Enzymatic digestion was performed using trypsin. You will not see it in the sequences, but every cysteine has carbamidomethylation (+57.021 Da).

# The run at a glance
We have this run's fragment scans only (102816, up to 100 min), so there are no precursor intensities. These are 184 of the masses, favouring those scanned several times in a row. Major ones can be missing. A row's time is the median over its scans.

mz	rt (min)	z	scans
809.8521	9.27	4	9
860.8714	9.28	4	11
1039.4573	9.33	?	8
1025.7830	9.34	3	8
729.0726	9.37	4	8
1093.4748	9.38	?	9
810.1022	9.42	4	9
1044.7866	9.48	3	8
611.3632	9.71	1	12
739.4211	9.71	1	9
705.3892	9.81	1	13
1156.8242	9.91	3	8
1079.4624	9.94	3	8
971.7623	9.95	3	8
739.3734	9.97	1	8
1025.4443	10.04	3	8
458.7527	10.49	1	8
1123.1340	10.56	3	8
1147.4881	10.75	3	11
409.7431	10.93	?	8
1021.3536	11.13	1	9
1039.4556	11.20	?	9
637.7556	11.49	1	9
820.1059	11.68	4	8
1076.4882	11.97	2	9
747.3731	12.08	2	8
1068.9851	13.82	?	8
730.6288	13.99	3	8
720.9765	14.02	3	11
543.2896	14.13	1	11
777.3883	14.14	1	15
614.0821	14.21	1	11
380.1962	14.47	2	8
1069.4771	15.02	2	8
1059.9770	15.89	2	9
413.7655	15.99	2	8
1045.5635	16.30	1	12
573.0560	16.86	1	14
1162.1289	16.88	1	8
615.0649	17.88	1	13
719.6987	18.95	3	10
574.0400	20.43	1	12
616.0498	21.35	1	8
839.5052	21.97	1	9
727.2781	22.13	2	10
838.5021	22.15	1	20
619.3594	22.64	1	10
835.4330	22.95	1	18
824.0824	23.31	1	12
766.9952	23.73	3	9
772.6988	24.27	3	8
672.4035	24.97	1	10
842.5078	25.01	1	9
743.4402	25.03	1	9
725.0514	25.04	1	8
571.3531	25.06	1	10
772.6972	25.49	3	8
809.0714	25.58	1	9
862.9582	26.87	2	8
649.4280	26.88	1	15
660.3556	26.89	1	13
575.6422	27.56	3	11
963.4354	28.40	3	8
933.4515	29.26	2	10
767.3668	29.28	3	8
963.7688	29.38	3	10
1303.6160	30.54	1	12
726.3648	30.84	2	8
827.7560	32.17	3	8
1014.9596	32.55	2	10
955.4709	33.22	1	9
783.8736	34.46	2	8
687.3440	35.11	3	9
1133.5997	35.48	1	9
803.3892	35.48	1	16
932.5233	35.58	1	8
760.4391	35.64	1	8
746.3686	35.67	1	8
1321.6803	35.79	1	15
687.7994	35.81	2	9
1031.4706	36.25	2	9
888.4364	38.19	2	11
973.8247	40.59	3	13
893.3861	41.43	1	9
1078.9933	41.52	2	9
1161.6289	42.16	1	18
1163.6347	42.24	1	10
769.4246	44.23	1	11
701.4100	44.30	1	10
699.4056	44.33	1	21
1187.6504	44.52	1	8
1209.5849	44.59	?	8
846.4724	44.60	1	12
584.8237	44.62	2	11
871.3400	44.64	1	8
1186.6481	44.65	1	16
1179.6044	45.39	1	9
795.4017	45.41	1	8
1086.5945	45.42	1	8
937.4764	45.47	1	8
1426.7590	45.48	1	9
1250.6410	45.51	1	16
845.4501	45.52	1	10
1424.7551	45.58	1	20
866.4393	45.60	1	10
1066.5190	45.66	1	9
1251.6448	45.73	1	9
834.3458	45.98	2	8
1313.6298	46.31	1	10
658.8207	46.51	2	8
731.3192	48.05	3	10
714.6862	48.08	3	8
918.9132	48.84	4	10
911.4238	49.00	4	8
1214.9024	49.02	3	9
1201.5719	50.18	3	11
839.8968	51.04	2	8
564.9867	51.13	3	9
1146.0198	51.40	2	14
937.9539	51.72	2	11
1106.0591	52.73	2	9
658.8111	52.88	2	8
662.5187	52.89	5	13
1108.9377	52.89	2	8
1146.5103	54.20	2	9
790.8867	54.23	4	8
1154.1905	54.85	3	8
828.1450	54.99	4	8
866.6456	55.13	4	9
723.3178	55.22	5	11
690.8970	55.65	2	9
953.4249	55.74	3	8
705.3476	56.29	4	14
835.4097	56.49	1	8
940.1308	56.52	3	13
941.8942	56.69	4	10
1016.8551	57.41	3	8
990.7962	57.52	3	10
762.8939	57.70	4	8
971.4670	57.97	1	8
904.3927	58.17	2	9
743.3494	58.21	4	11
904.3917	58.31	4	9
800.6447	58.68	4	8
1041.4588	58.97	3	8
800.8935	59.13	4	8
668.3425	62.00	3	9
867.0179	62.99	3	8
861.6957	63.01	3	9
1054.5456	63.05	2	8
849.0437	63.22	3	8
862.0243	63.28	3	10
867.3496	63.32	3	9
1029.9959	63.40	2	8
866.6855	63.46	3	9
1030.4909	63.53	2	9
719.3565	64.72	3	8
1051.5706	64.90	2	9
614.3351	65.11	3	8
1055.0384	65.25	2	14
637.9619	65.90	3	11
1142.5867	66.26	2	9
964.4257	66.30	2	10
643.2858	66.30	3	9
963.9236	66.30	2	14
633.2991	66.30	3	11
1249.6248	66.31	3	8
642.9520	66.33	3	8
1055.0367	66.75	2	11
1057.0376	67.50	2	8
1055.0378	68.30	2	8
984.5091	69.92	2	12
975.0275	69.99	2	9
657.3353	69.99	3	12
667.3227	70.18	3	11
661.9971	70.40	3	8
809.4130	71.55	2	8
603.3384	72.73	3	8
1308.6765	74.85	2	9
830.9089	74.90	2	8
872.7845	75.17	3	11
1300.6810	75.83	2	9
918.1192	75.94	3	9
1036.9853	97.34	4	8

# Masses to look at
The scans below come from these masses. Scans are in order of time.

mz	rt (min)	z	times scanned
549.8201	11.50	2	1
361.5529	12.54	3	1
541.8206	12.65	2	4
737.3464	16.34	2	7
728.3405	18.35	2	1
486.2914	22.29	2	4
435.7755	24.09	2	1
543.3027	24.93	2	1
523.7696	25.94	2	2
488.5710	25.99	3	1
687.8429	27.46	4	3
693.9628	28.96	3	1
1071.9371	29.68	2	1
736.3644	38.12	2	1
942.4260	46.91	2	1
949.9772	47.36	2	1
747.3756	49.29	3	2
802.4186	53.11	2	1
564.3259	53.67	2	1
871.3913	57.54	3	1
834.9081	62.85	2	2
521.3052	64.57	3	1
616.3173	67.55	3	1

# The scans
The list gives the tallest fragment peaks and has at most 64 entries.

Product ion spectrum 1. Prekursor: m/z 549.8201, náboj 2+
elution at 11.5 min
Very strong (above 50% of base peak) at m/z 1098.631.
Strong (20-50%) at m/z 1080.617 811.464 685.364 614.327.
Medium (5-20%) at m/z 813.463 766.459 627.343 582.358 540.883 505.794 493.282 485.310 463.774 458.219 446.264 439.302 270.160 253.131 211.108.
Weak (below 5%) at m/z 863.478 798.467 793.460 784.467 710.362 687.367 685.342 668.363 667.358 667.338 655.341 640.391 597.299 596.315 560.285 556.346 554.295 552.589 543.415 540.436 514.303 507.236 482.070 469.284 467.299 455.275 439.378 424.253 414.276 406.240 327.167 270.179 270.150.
Peak labels: 614.327 -> y6; 685.364 -> y7; 813.463 -> y8; 463.774 -> y9(2+); 514.303 -> y10(2+); 414.276 -> b4; 485.310 -> b5; 582.358 -> b6; 811.464 -> b9; 406.240 -> b9(2+); 596.315 -> y6-H2O; 597.299 -> y6-NH3; 667.358 -> y7-H2O; 505.794 -> y10-NH3(2+); 467.299 -> b5-H2O; 793.460 -> b9-H2O; 1098.631 -> precursor; 327.167 -> int APSA
Candidates:
  ATLKAPSAAP[+15.9949]R, fair

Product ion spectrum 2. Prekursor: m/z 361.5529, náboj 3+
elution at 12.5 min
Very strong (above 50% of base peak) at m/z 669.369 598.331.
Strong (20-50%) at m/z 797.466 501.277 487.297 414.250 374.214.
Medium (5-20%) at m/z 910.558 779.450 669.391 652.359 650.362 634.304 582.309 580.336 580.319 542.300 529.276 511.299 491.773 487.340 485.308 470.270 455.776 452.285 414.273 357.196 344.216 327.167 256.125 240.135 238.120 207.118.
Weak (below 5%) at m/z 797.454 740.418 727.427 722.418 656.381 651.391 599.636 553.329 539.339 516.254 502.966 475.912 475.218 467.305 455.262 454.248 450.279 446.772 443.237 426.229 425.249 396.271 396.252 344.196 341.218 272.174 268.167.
Peak labels: 272.174 -> y2; 414.250 -> y4; 501.277 -> y5; 598.331 -> y6; 669.369 -> y7; 797.466 -> y8; 910.558 -> y9; 455.776 -> y9(2+); 414.273 -> b4; 485.308 -> b5; 669.391 -> b7; 740.418 -> b8; 580.319 -> y6-H2O; 779.450 -> y8-H2O; 446.772 -> y9-H2O(2+); 268.167 -> b3-H2O; 467.305 -> b5-H2O; 651.391 -> b7-H2O; 652.359 -> b7-NH3; 722.418 -> b8-H2O; 240.135 -> int AAP; 327.167 -> int APSA
Candidates:
  ATLKAPSAAPR, good

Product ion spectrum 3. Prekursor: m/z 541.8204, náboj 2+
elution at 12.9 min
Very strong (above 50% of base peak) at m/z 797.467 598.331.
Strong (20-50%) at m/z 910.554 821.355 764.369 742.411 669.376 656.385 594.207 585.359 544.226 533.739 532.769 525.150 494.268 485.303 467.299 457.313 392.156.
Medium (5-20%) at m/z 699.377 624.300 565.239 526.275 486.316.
The same neutral mass as scan 2, in a different charge state and at about the same time. Recurring here: that scan's b5, y6, y7, y8 and y9.
Peak labels: 598.331 -> y6; 669.376 -> y7; 797.467 -> y8; 910.554 -> y9; 485.303 -> b5; 467.299 -> b5-H2O; 457.313 -> a5
Candidates:
  ATLKAPSAAPR, good

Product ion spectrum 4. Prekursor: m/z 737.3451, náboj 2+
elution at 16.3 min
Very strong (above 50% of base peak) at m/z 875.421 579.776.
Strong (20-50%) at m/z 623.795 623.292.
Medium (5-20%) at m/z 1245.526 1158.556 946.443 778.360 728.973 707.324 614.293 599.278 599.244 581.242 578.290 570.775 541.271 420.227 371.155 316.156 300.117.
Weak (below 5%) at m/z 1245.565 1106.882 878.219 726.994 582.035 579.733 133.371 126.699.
Peak labels: 420.227 -> y4; 578.290 -> y6; 707.324 -> y7; 778.360 -> y8; 875.421 -> y9; 946.443 -> y10; 1158.556 -> y12; 579.776 -> y12(2+); 1245.565 -> y13; 623.292 -> y13(2+); 316.156 -> b3; 599.278 -> b6; 570.775 -> y12-H2O(2+); 614.293 -> y13-H2O(2+); 371.155 -> int SPDA
Candidates:
  DLSPDAPAEASTSGR, firm

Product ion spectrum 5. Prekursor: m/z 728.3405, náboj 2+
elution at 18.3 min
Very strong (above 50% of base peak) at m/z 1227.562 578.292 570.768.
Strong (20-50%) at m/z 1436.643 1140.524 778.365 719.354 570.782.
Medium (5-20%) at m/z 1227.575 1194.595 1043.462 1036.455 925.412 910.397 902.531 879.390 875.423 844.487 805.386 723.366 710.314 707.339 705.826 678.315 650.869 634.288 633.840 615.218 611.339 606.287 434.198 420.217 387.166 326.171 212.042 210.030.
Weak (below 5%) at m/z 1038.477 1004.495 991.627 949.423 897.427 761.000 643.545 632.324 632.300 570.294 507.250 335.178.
Against scan 4, this peptide measures about 18.01 Da lighter. Recurring here: scan 4's y4, y6, y7, y8 and y9. Moved by the same mass, divided by the ion's charge: that scan's y12 to 1140.524, y12(2+) to 570.768, y13 to 1227.562.
Peak labels: 420.217 -> y4; 507.250 -> y5; 578.292 -> y6; 707.339 -> y7; 778.365 -> y8; 875.423 -> y9; 1043.462 -> y11; 1140.524 -> y12; 570.768 -> y12(2+); 1227.562 -> y13; 678.315 -> b7; 949.423 -> b10; 1036.455 -> b11
Candidates:
  DLSPD[-18.0106]APAEASTSGR, good

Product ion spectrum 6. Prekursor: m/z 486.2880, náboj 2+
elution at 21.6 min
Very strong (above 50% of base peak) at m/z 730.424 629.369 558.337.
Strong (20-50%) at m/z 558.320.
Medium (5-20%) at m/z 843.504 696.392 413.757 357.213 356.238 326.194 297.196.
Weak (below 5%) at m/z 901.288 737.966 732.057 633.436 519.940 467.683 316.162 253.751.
Peak labels: 558.337 -> y6; 629.369 -> y7; 730.424 -> y8; 843.504 -> y9; 357.213 -> int LTAA
Candidates:
  AGLTAAAAVAR, good

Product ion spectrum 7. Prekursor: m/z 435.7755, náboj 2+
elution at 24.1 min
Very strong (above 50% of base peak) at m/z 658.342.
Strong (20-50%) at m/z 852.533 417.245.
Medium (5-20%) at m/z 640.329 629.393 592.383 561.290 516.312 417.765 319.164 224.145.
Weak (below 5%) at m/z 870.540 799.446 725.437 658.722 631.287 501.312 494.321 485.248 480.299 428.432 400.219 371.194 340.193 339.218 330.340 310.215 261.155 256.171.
Peak labels: 261.155 -> y2; 417.245 -> y4; 516.312 -> y5; 629.393 -> y6; 400.219 -> y4-NH3; 592.383 -> b6-H2O; 870.540 -> precursor
Candidates:
  QLIVGVNK, good

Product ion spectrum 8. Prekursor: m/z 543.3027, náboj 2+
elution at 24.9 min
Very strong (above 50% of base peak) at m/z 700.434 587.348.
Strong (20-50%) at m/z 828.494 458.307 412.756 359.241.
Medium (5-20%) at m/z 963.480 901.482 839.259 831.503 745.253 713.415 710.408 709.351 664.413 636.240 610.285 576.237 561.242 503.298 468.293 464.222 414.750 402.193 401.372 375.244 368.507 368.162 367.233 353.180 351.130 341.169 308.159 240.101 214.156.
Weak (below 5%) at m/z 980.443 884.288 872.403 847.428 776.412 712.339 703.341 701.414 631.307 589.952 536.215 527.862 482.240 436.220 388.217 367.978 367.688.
Peak labels: 359.241 -> y3; 458.307 -> y4; 587.348 -> y5; 700.434 -> y6; 828.494 -> y7; 414.750 -> y7(2+); 240.101 -> b2-H2O; 610.285 -> b5-H2O; 709.351 -> b6-H2O
Candidates:
  EQQLEVIAR, firm

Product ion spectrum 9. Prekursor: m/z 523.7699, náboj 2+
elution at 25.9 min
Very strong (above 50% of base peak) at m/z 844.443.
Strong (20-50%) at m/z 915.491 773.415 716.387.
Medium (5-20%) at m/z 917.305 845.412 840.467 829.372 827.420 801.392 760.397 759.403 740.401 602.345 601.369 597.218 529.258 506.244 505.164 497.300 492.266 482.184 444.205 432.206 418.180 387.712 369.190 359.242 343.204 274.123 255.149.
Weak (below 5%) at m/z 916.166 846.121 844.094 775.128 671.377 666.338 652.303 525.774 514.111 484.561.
Peak labels: 359.242 -> y3; 601.369 -> y5; 716.387 -> y6; 773.415 -> y7; 844.443 -> y8; 915.491 -> y9; 274.123 -> b3; 801.392 -> b8; 827.420 -> y8-NH3
Candidates:
  MAAGDEILAR, firm

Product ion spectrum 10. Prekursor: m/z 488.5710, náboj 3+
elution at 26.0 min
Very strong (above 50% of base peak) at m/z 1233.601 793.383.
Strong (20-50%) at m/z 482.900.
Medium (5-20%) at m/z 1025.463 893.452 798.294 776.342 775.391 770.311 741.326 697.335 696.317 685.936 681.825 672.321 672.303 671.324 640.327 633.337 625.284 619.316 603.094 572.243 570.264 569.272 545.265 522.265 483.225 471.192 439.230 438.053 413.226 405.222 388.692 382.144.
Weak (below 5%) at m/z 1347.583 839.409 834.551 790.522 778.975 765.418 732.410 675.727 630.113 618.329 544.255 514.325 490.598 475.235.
Peak labels: 439.230 -> y3; 625.284 -> y5; 793.383 -> y7; 1233.601 -> y11; 681.825 -> y12(2+); 572.243 -> b5; 671.324 -> b6; 839.409 -> b8; 1025.463 -> b10; 776.342 -> y7-NH3; 544.255 -> a5; 482.900 -> precursor-NH3(3+); 405.222 -> int HVPA
Candidates:
  TEGFHVPAGETYR, firm

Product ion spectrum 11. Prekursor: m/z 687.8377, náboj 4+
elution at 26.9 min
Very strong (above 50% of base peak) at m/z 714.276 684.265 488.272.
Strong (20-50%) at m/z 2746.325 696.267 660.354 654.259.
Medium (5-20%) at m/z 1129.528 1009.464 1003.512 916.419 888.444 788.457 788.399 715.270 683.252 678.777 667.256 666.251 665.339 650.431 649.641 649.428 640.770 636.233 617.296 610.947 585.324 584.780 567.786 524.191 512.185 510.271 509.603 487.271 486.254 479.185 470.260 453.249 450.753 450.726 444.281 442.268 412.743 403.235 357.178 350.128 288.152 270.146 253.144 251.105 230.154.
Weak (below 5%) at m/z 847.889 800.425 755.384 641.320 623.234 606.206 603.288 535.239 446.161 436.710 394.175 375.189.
Peak labels: 444.281 -> y4; 788.457 -> y8; 641.320 -> y22(4+); 350.128 -> b3; 479.185 -> b4; 436.710 -> b7(2+); 486.254 -> b8(2+); 567.786 -> b9(2+); 847.889 -> b14(2+); 916.419 -> b15(2+); 1009.464 -> b17(2+); 230.154 -> y2-H2O
Candidates:
  ADYEKHKVYACEVTHQ[+0.9840]GLSSPVTK, fair
  ADYEKHKVYACEVTHQGLSSPVTK isolated at M+1, speculative

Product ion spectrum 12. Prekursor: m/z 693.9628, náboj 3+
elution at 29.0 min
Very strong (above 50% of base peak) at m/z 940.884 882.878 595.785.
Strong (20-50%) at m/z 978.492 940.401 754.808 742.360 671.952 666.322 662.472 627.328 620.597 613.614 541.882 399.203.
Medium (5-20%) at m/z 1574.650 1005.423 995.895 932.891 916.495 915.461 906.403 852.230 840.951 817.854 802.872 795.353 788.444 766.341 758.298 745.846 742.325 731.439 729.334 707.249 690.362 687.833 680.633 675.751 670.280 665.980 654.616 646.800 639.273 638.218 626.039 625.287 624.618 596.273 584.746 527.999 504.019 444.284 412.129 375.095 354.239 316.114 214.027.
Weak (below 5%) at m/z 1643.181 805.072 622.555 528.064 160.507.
Peak labels: 399.203 -> y3; 627.328 -> y5; 742.360 -> y6; 595.785 -> y9(2+); 687.833 -> y11(2+); 802.872 -> y13(2+); 882.878 -> y14(2+); 940.401 -> y15(2+); 670.280 -> y16(3+); 316.114 -> b3; 995.895 -> y16-H2O(2+)
Candidates:
  AEDCDDAIREYDDLSHR, firm

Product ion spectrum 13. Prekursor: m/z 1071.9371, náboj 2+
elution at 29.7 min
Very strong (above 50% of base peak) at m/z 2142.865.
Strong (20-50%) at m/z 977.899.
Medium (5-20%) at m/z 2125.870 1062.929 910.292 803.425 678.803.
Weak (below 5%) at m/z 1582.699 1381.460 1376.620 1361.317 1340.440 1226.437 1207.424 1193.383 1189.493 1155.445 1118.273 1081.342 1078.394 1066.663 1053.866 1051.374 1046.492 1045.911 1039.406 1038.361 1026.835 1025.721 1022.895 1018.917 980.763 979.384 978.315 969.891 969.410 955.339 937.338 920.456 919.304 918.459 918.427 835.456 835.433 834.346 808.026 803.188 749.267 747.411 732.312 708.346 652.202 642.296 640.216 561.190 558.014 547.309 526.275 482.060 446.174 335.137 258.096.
Peak labels: 547.309 -> y4; 803.425 -> y7; 918.459 -> y8; 1046.492 -> y9; 1582.699 -> y13; 977.899 -> y16(2+); 446.174 -> b4; 561.190 -> b5; 937.338 -> b8; 1340.440 -> b11; 1189.493 -> y10-NH3; 1207.424 -> b10-H2O; 1062.929 -> precursor-H2O(2+); 2142.865 -> precursor
Candidates:
  TSPCDNFDCQN[+0.9840]GAQCIVR, fair

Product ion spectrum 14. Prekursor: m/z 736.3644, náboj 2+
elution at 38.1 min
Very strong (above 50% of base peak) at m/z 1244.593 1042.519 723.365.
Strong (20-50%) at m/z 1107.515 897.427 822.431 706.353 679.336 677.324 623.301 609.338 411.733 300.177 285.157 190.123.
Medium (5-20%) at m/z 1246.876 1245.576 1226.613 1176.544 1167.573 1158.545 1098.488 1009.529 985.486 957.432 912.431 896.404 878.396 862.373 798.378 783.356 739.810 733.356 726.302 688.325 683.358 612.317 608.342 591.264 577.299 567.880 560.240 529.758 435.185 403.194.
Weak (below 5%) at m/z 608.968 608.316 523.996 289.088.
Peak labels: 608.342 -> y5; 723.365 -> y6; 822.431 -> y7; 985.486 -> y8; 1042.519 -> y9; 1244.593 -> y11; 679.336 -> y12(2+); 1107.515 -> b10; 706.353 -> y6-NH3; 435.185 -> int GYVD
Candidates:
  NIAMGYVDKDFAK, firm

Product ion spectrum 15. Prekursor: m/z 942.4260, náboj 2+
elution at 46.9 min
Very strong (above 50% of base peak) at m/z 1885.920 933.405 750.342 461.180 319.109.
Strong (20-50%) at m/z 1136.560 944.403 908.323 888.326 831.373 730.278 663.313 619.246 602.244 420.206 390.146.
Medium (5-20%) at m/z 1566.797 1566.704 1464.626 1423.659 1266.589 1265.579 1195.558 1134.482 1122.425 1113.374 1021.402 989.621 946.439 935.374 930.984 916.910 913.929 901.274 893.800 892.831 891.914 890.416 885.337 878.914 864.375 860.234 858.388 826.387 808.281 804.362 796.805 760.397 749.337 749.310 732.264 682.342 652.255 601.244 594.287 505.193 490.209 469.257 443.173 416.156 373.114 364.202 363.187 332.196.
Peak labels: 363.187 -> y3; 420.206 -> y4; 663.313 -> y6; 750.342 -> y7; 1136.560 -> y10; 1265.579 -> y11; 1423.659 -> y13; 319.109 -> b3; 390.146 -> b4; 461.180 -> b5; 619.246 -> b7; 908.323 -> b9; 1021.402 -> b10; 1134.482 -> b11; 1464.626 -> b14; 443.173 -> b5-H2O; 601.244 -> b7-H2O; 730.278 -> b8-H2O; 933.405 -> precursor-H2O(2+); 416.156 -> int GWGN[+0.9840]; 1266.589 -> y11+i
Candidates:
  SCAAAGTECLISGWGN[+0.9840]TK, tentative

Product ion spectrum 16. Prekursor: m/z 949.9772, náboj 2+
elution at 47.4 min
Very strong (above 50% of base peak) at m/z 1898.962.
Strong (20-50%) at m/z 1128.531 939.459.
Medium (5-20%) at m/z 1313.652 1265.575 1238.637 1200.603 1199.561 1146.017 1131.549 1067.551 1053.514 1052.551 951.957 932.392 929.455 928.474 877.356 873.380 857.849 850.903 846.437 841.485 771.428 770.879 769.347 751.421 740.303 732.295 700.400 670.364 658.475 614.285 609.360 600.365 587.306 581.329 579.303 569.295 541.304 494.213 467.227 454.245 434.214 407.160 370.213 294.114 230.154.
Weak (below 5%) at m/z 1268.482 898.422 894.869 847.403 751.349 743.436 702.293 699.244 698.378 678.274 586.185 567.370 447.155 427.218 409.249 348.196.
Peak labels: 670.364 -> y6; 939.459 -> y9; 1052.551 -> y10; 846.437 -> b8
Candidates:
  ALAIYEGQLGPDNPNVAR isolated at M+1, speculative

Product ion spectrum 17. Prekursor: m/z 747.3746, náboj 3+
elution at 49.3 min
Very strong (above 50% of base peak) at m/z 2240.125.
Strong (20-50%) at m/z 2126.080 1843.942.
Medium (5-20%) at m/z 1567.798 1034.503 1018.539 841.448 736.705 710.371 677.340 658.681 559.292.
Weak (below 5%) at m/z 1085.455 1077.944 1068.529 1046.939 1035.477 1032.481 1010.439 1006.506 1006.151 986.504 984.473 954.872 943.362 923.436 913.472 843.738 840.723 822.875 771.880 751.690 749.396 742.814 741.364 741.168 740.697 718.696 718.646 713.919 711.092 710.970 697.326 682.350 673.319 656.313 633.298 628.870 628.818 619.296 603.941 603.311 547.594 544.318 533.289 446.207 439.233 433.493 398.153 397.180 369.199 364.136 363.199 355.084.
Peak labels: 1018.539 -> y9; 628.818 -> y11(2+); 1567.798 -> y14; 1843.942 -> y16; 986.504 -> y17(2+); 2126.080 -> y19; 397.180 -> b4; 673.319 -> b6; 984.473 -> b9; 913.472 -> y16-H2O(2+); 1006.506 -> y18-NH3(2+); 656.313 -> b6-NH3; 741.364 -> precursor-H2O(3+); 2240.125 -> precursor
Candidates:
  NPGQYLPDVTHEQLSTDVVK, good

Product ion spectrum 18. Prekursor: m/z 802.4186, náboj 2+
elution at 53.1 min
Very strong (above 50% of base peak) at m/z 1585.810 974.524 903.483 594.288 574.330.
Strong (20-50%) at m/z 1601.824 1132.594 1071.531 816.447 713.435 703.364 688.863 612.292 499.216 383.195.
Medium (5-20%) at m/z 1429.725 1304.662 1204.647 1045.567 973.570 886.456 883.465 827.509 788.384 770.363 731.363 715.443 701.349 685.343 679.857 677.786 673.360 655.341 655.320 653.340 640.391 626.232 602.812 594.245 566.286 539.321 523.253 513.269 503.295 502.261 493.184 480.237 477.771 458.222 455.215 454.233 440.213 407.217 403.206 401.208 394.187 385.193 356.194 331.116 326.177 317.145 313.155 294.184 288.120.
Peak labels: 503.295 -> y4; 574.330 -> y5; 703.364 -> y6; 816.447 -> y7; 903.483 -> y8; 974.524 -> y9; 1045.567 -> y10; 1132.594 -> y11; 1304.662 -> y13; 401.208 -> b4; 701.349 -> b8; 788.384 -> b9; 1429.725 -> b15; 886.456 -> y8-NH3; 679.857 -> y14-NH3(2+); 383.195 -> b4-H2O; 454.233 -> b5-H2O; 612.292 -> b7-H2O; 770.363 -> b9-H2O; 883.465 -> b10-H2O; 317.145 -> int SAAS
Candidates:
  DIATASAASLEALQSR, firm

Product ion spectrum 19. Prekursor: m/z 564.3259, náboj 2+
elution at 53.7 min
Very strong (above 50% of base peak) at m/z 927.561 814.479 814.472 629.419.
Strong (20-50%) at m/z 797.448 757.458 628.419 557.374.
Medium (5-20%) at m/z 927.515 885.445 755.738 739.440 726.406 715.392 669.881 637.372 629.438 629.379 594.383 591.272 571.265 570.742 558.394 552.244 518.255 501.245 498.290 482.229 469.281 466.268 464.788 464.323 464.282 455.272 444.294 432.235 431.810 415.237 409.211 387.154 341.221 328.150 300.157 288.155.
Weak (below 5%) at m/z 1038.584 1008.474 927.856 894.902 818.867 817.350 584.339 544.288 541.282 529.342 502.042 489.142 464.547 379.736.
Peak labels: 444.294 -> y4; 557.374 -> y5; 628.419 -> y6; 757.458 -> y7; 814.479 -> y8; 927.561 -> y9; 464.282 -> y9(2+); 571.265 -> b6; 739.440 -> y7-H2O; 797.448 -> y8-NH3; 455.272 -> y9-H2O(2+); 1038.584 -> y10-H2O; 482.229 -> b5-H2O; 300.157 -> int ELG
Candidates:
  AELGEALGLVR, firm

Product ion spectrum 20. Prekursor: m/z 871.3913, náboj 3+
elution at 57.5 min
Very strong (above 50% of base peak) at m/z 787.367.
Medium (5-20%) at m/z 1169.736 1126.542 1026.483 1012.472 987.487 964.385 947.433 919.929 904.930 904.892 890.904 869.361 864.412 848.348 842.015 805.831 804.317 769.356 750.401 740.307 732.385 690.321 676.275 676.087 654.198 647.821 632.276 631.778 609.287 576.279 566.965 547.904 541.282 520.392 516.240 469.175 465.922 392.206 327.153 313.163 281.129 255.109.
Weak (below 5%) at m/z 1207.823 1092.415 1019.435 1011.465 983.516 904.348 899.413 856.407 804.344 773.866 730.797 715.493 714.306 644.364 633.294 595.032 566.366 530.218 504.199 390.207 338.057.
Peak labels: 390.207 -> y4; 576.279 -> y6; 633.294 -> y7; 690.321 -> y8; 787.367 -> y9; 987.487 -> y11; 1092.415 -> b13; 769.356 -> y9-H2O
Candidates:
  GGAYGDAGGDAAEAVESFSLPGGAN[+0.9840]GASR, good

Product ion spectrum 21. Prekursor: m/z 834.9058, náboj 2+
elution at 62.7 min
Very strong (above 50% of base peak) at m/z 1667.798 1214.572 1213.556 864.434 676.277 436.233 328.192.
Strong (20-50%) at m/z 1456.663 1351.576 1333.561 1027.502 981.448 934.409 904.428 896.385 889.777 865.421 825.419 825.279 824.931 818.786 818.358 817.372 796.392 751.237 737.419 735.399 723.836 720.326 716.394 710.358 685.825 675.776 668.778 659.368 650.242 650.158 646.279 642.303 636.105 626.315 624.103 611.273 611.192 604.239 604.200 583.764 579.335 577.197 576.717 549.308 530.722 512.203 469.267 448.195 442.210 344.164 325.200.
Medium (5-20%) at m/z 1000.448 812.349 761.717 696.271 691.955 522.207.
Peak labels: 436.233 -> y3; 549.308 -> y4; 735.399 -> y5; 864.434 -> y6; 1027.502 -> y7; 1213.556 -> y9; 1456.663 -> y11; 328.192 -> b3; 642.303 -> b6; 934.409 -> b8; 720.326 -> y11-NH3(2+)
Candidates:
  LVDQGEYEWINFR, firm

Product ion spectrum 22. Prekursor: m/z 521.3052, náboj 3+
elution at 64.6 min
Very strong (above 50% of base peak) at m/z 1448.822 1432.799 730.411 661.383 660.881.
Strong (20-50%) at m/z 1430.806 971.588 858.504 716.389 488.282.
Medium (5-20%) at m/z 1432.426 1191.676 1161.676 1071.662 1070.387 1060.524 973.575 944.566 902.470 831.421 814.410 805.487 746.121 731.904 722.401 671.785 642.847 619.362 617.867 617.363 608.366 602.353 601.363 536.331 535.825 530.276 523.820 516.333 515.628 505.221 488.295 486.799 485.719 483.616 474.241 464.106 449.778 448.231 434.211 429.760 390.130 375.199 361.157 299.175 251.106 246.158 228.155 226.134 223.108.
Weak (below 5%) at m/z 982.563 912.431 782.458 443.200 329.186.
Peak labels: 246.158 -> y2; 375.199 -> y3; 488.282 -> y4; 601.363 -> y5; 730.411 -> y6; 858.504 -> y7; 429.760 -> y7(2+); 971.588 -> y8; 535.825 -> y9(2+); 617.363 -> y10(2+); 660.881 -> y11(2+); 1448.822 -> y12; 329.186 -> b3; 608.366 -> y10-H2O(2+); 1430.806 -> y12-H2O; 716.389 -> y12-NH3(2+); 474.241 -> b4-H2O; 515.628 -> precursor-NH3(3+); 617.867 -> y10(2+)+i; 661.383 -> y11(2+)+i
Candidates:
  LQSYVLKEILEAR, firm

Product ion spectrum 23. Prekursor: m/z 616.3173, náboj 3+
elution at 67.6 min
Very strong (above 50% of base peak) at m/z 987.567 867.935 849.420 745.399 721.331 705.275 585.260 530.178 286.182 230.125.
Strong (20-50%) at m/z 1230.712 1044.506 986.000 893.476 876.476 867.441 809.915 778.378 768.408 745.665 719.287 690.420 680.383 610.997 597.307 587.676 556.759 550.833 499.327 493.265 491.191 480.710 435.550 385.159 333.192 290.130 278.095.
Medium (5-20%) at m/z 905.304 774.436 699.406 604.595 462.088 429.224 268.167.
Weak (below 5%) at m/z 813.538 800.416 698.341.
Peak labels: 333.192 -> y2; 987.567 -> y8; 550.833 -> y9(2+); 745.399 -> y12(2+); 809.915 -> y13(2+); 867.441 -> y14(2+); 699.406 -> y5-NH3
Candidates:
  LDEMEELLTGNRIWK, good

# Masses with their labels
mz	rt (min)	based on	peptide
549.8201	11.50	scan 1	ATLKAPSAAP[+15.9949]R (uncertain)
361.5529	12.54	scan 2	ATLKAPSAAPR
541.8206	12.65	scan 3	ATLKAPSAAPR
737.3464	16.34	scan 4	DLSPDAPAEASTSGR
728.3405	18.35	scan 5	DLSPD[-18.0106]APAEASTSGR
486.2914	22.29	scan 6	AGLTAAAAVAR
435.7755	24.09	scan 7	QLIVGVNK
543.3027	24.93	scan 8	EQQLEVIAR
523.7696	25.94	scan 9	MAAGDEILAR
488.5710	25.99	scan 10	TEGFHVPAGETYR
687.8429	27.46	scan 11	ADYEKHKVYACEVTHQ[+0.9840]GLSSPVTK (uncertain)
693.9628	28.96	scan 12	AEDCDDAIREYDDLSHR
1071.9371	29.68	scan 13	TSPCDNFDCQN[+0.9840]GAQCIVR (uncertain)
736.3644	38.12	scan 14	NIAMGYVDKDFAK
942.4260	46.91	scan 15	SCAAAGTECLISGWGN[+0.9840]TK (uncertain)
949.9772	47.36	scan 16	ALAIYEGQLGPDNPNVAR isolated at M+1 (only a guess)
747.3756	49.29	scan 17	NPGQYLPDVTHEQLSTDVVK
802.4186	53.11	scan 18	DIATASAASLEALQSR
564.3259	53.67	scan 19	AELGEALGLVR
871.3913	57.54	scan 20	GGAYGDAGGDAAEAVESFSLPGGAN[+0.9840]GASR
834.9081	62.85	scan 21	LVDQGEYEWINFR
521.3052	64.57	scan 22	LQSYVLKEILEAR
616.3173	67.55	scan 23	LDEMEELLTGNRIWK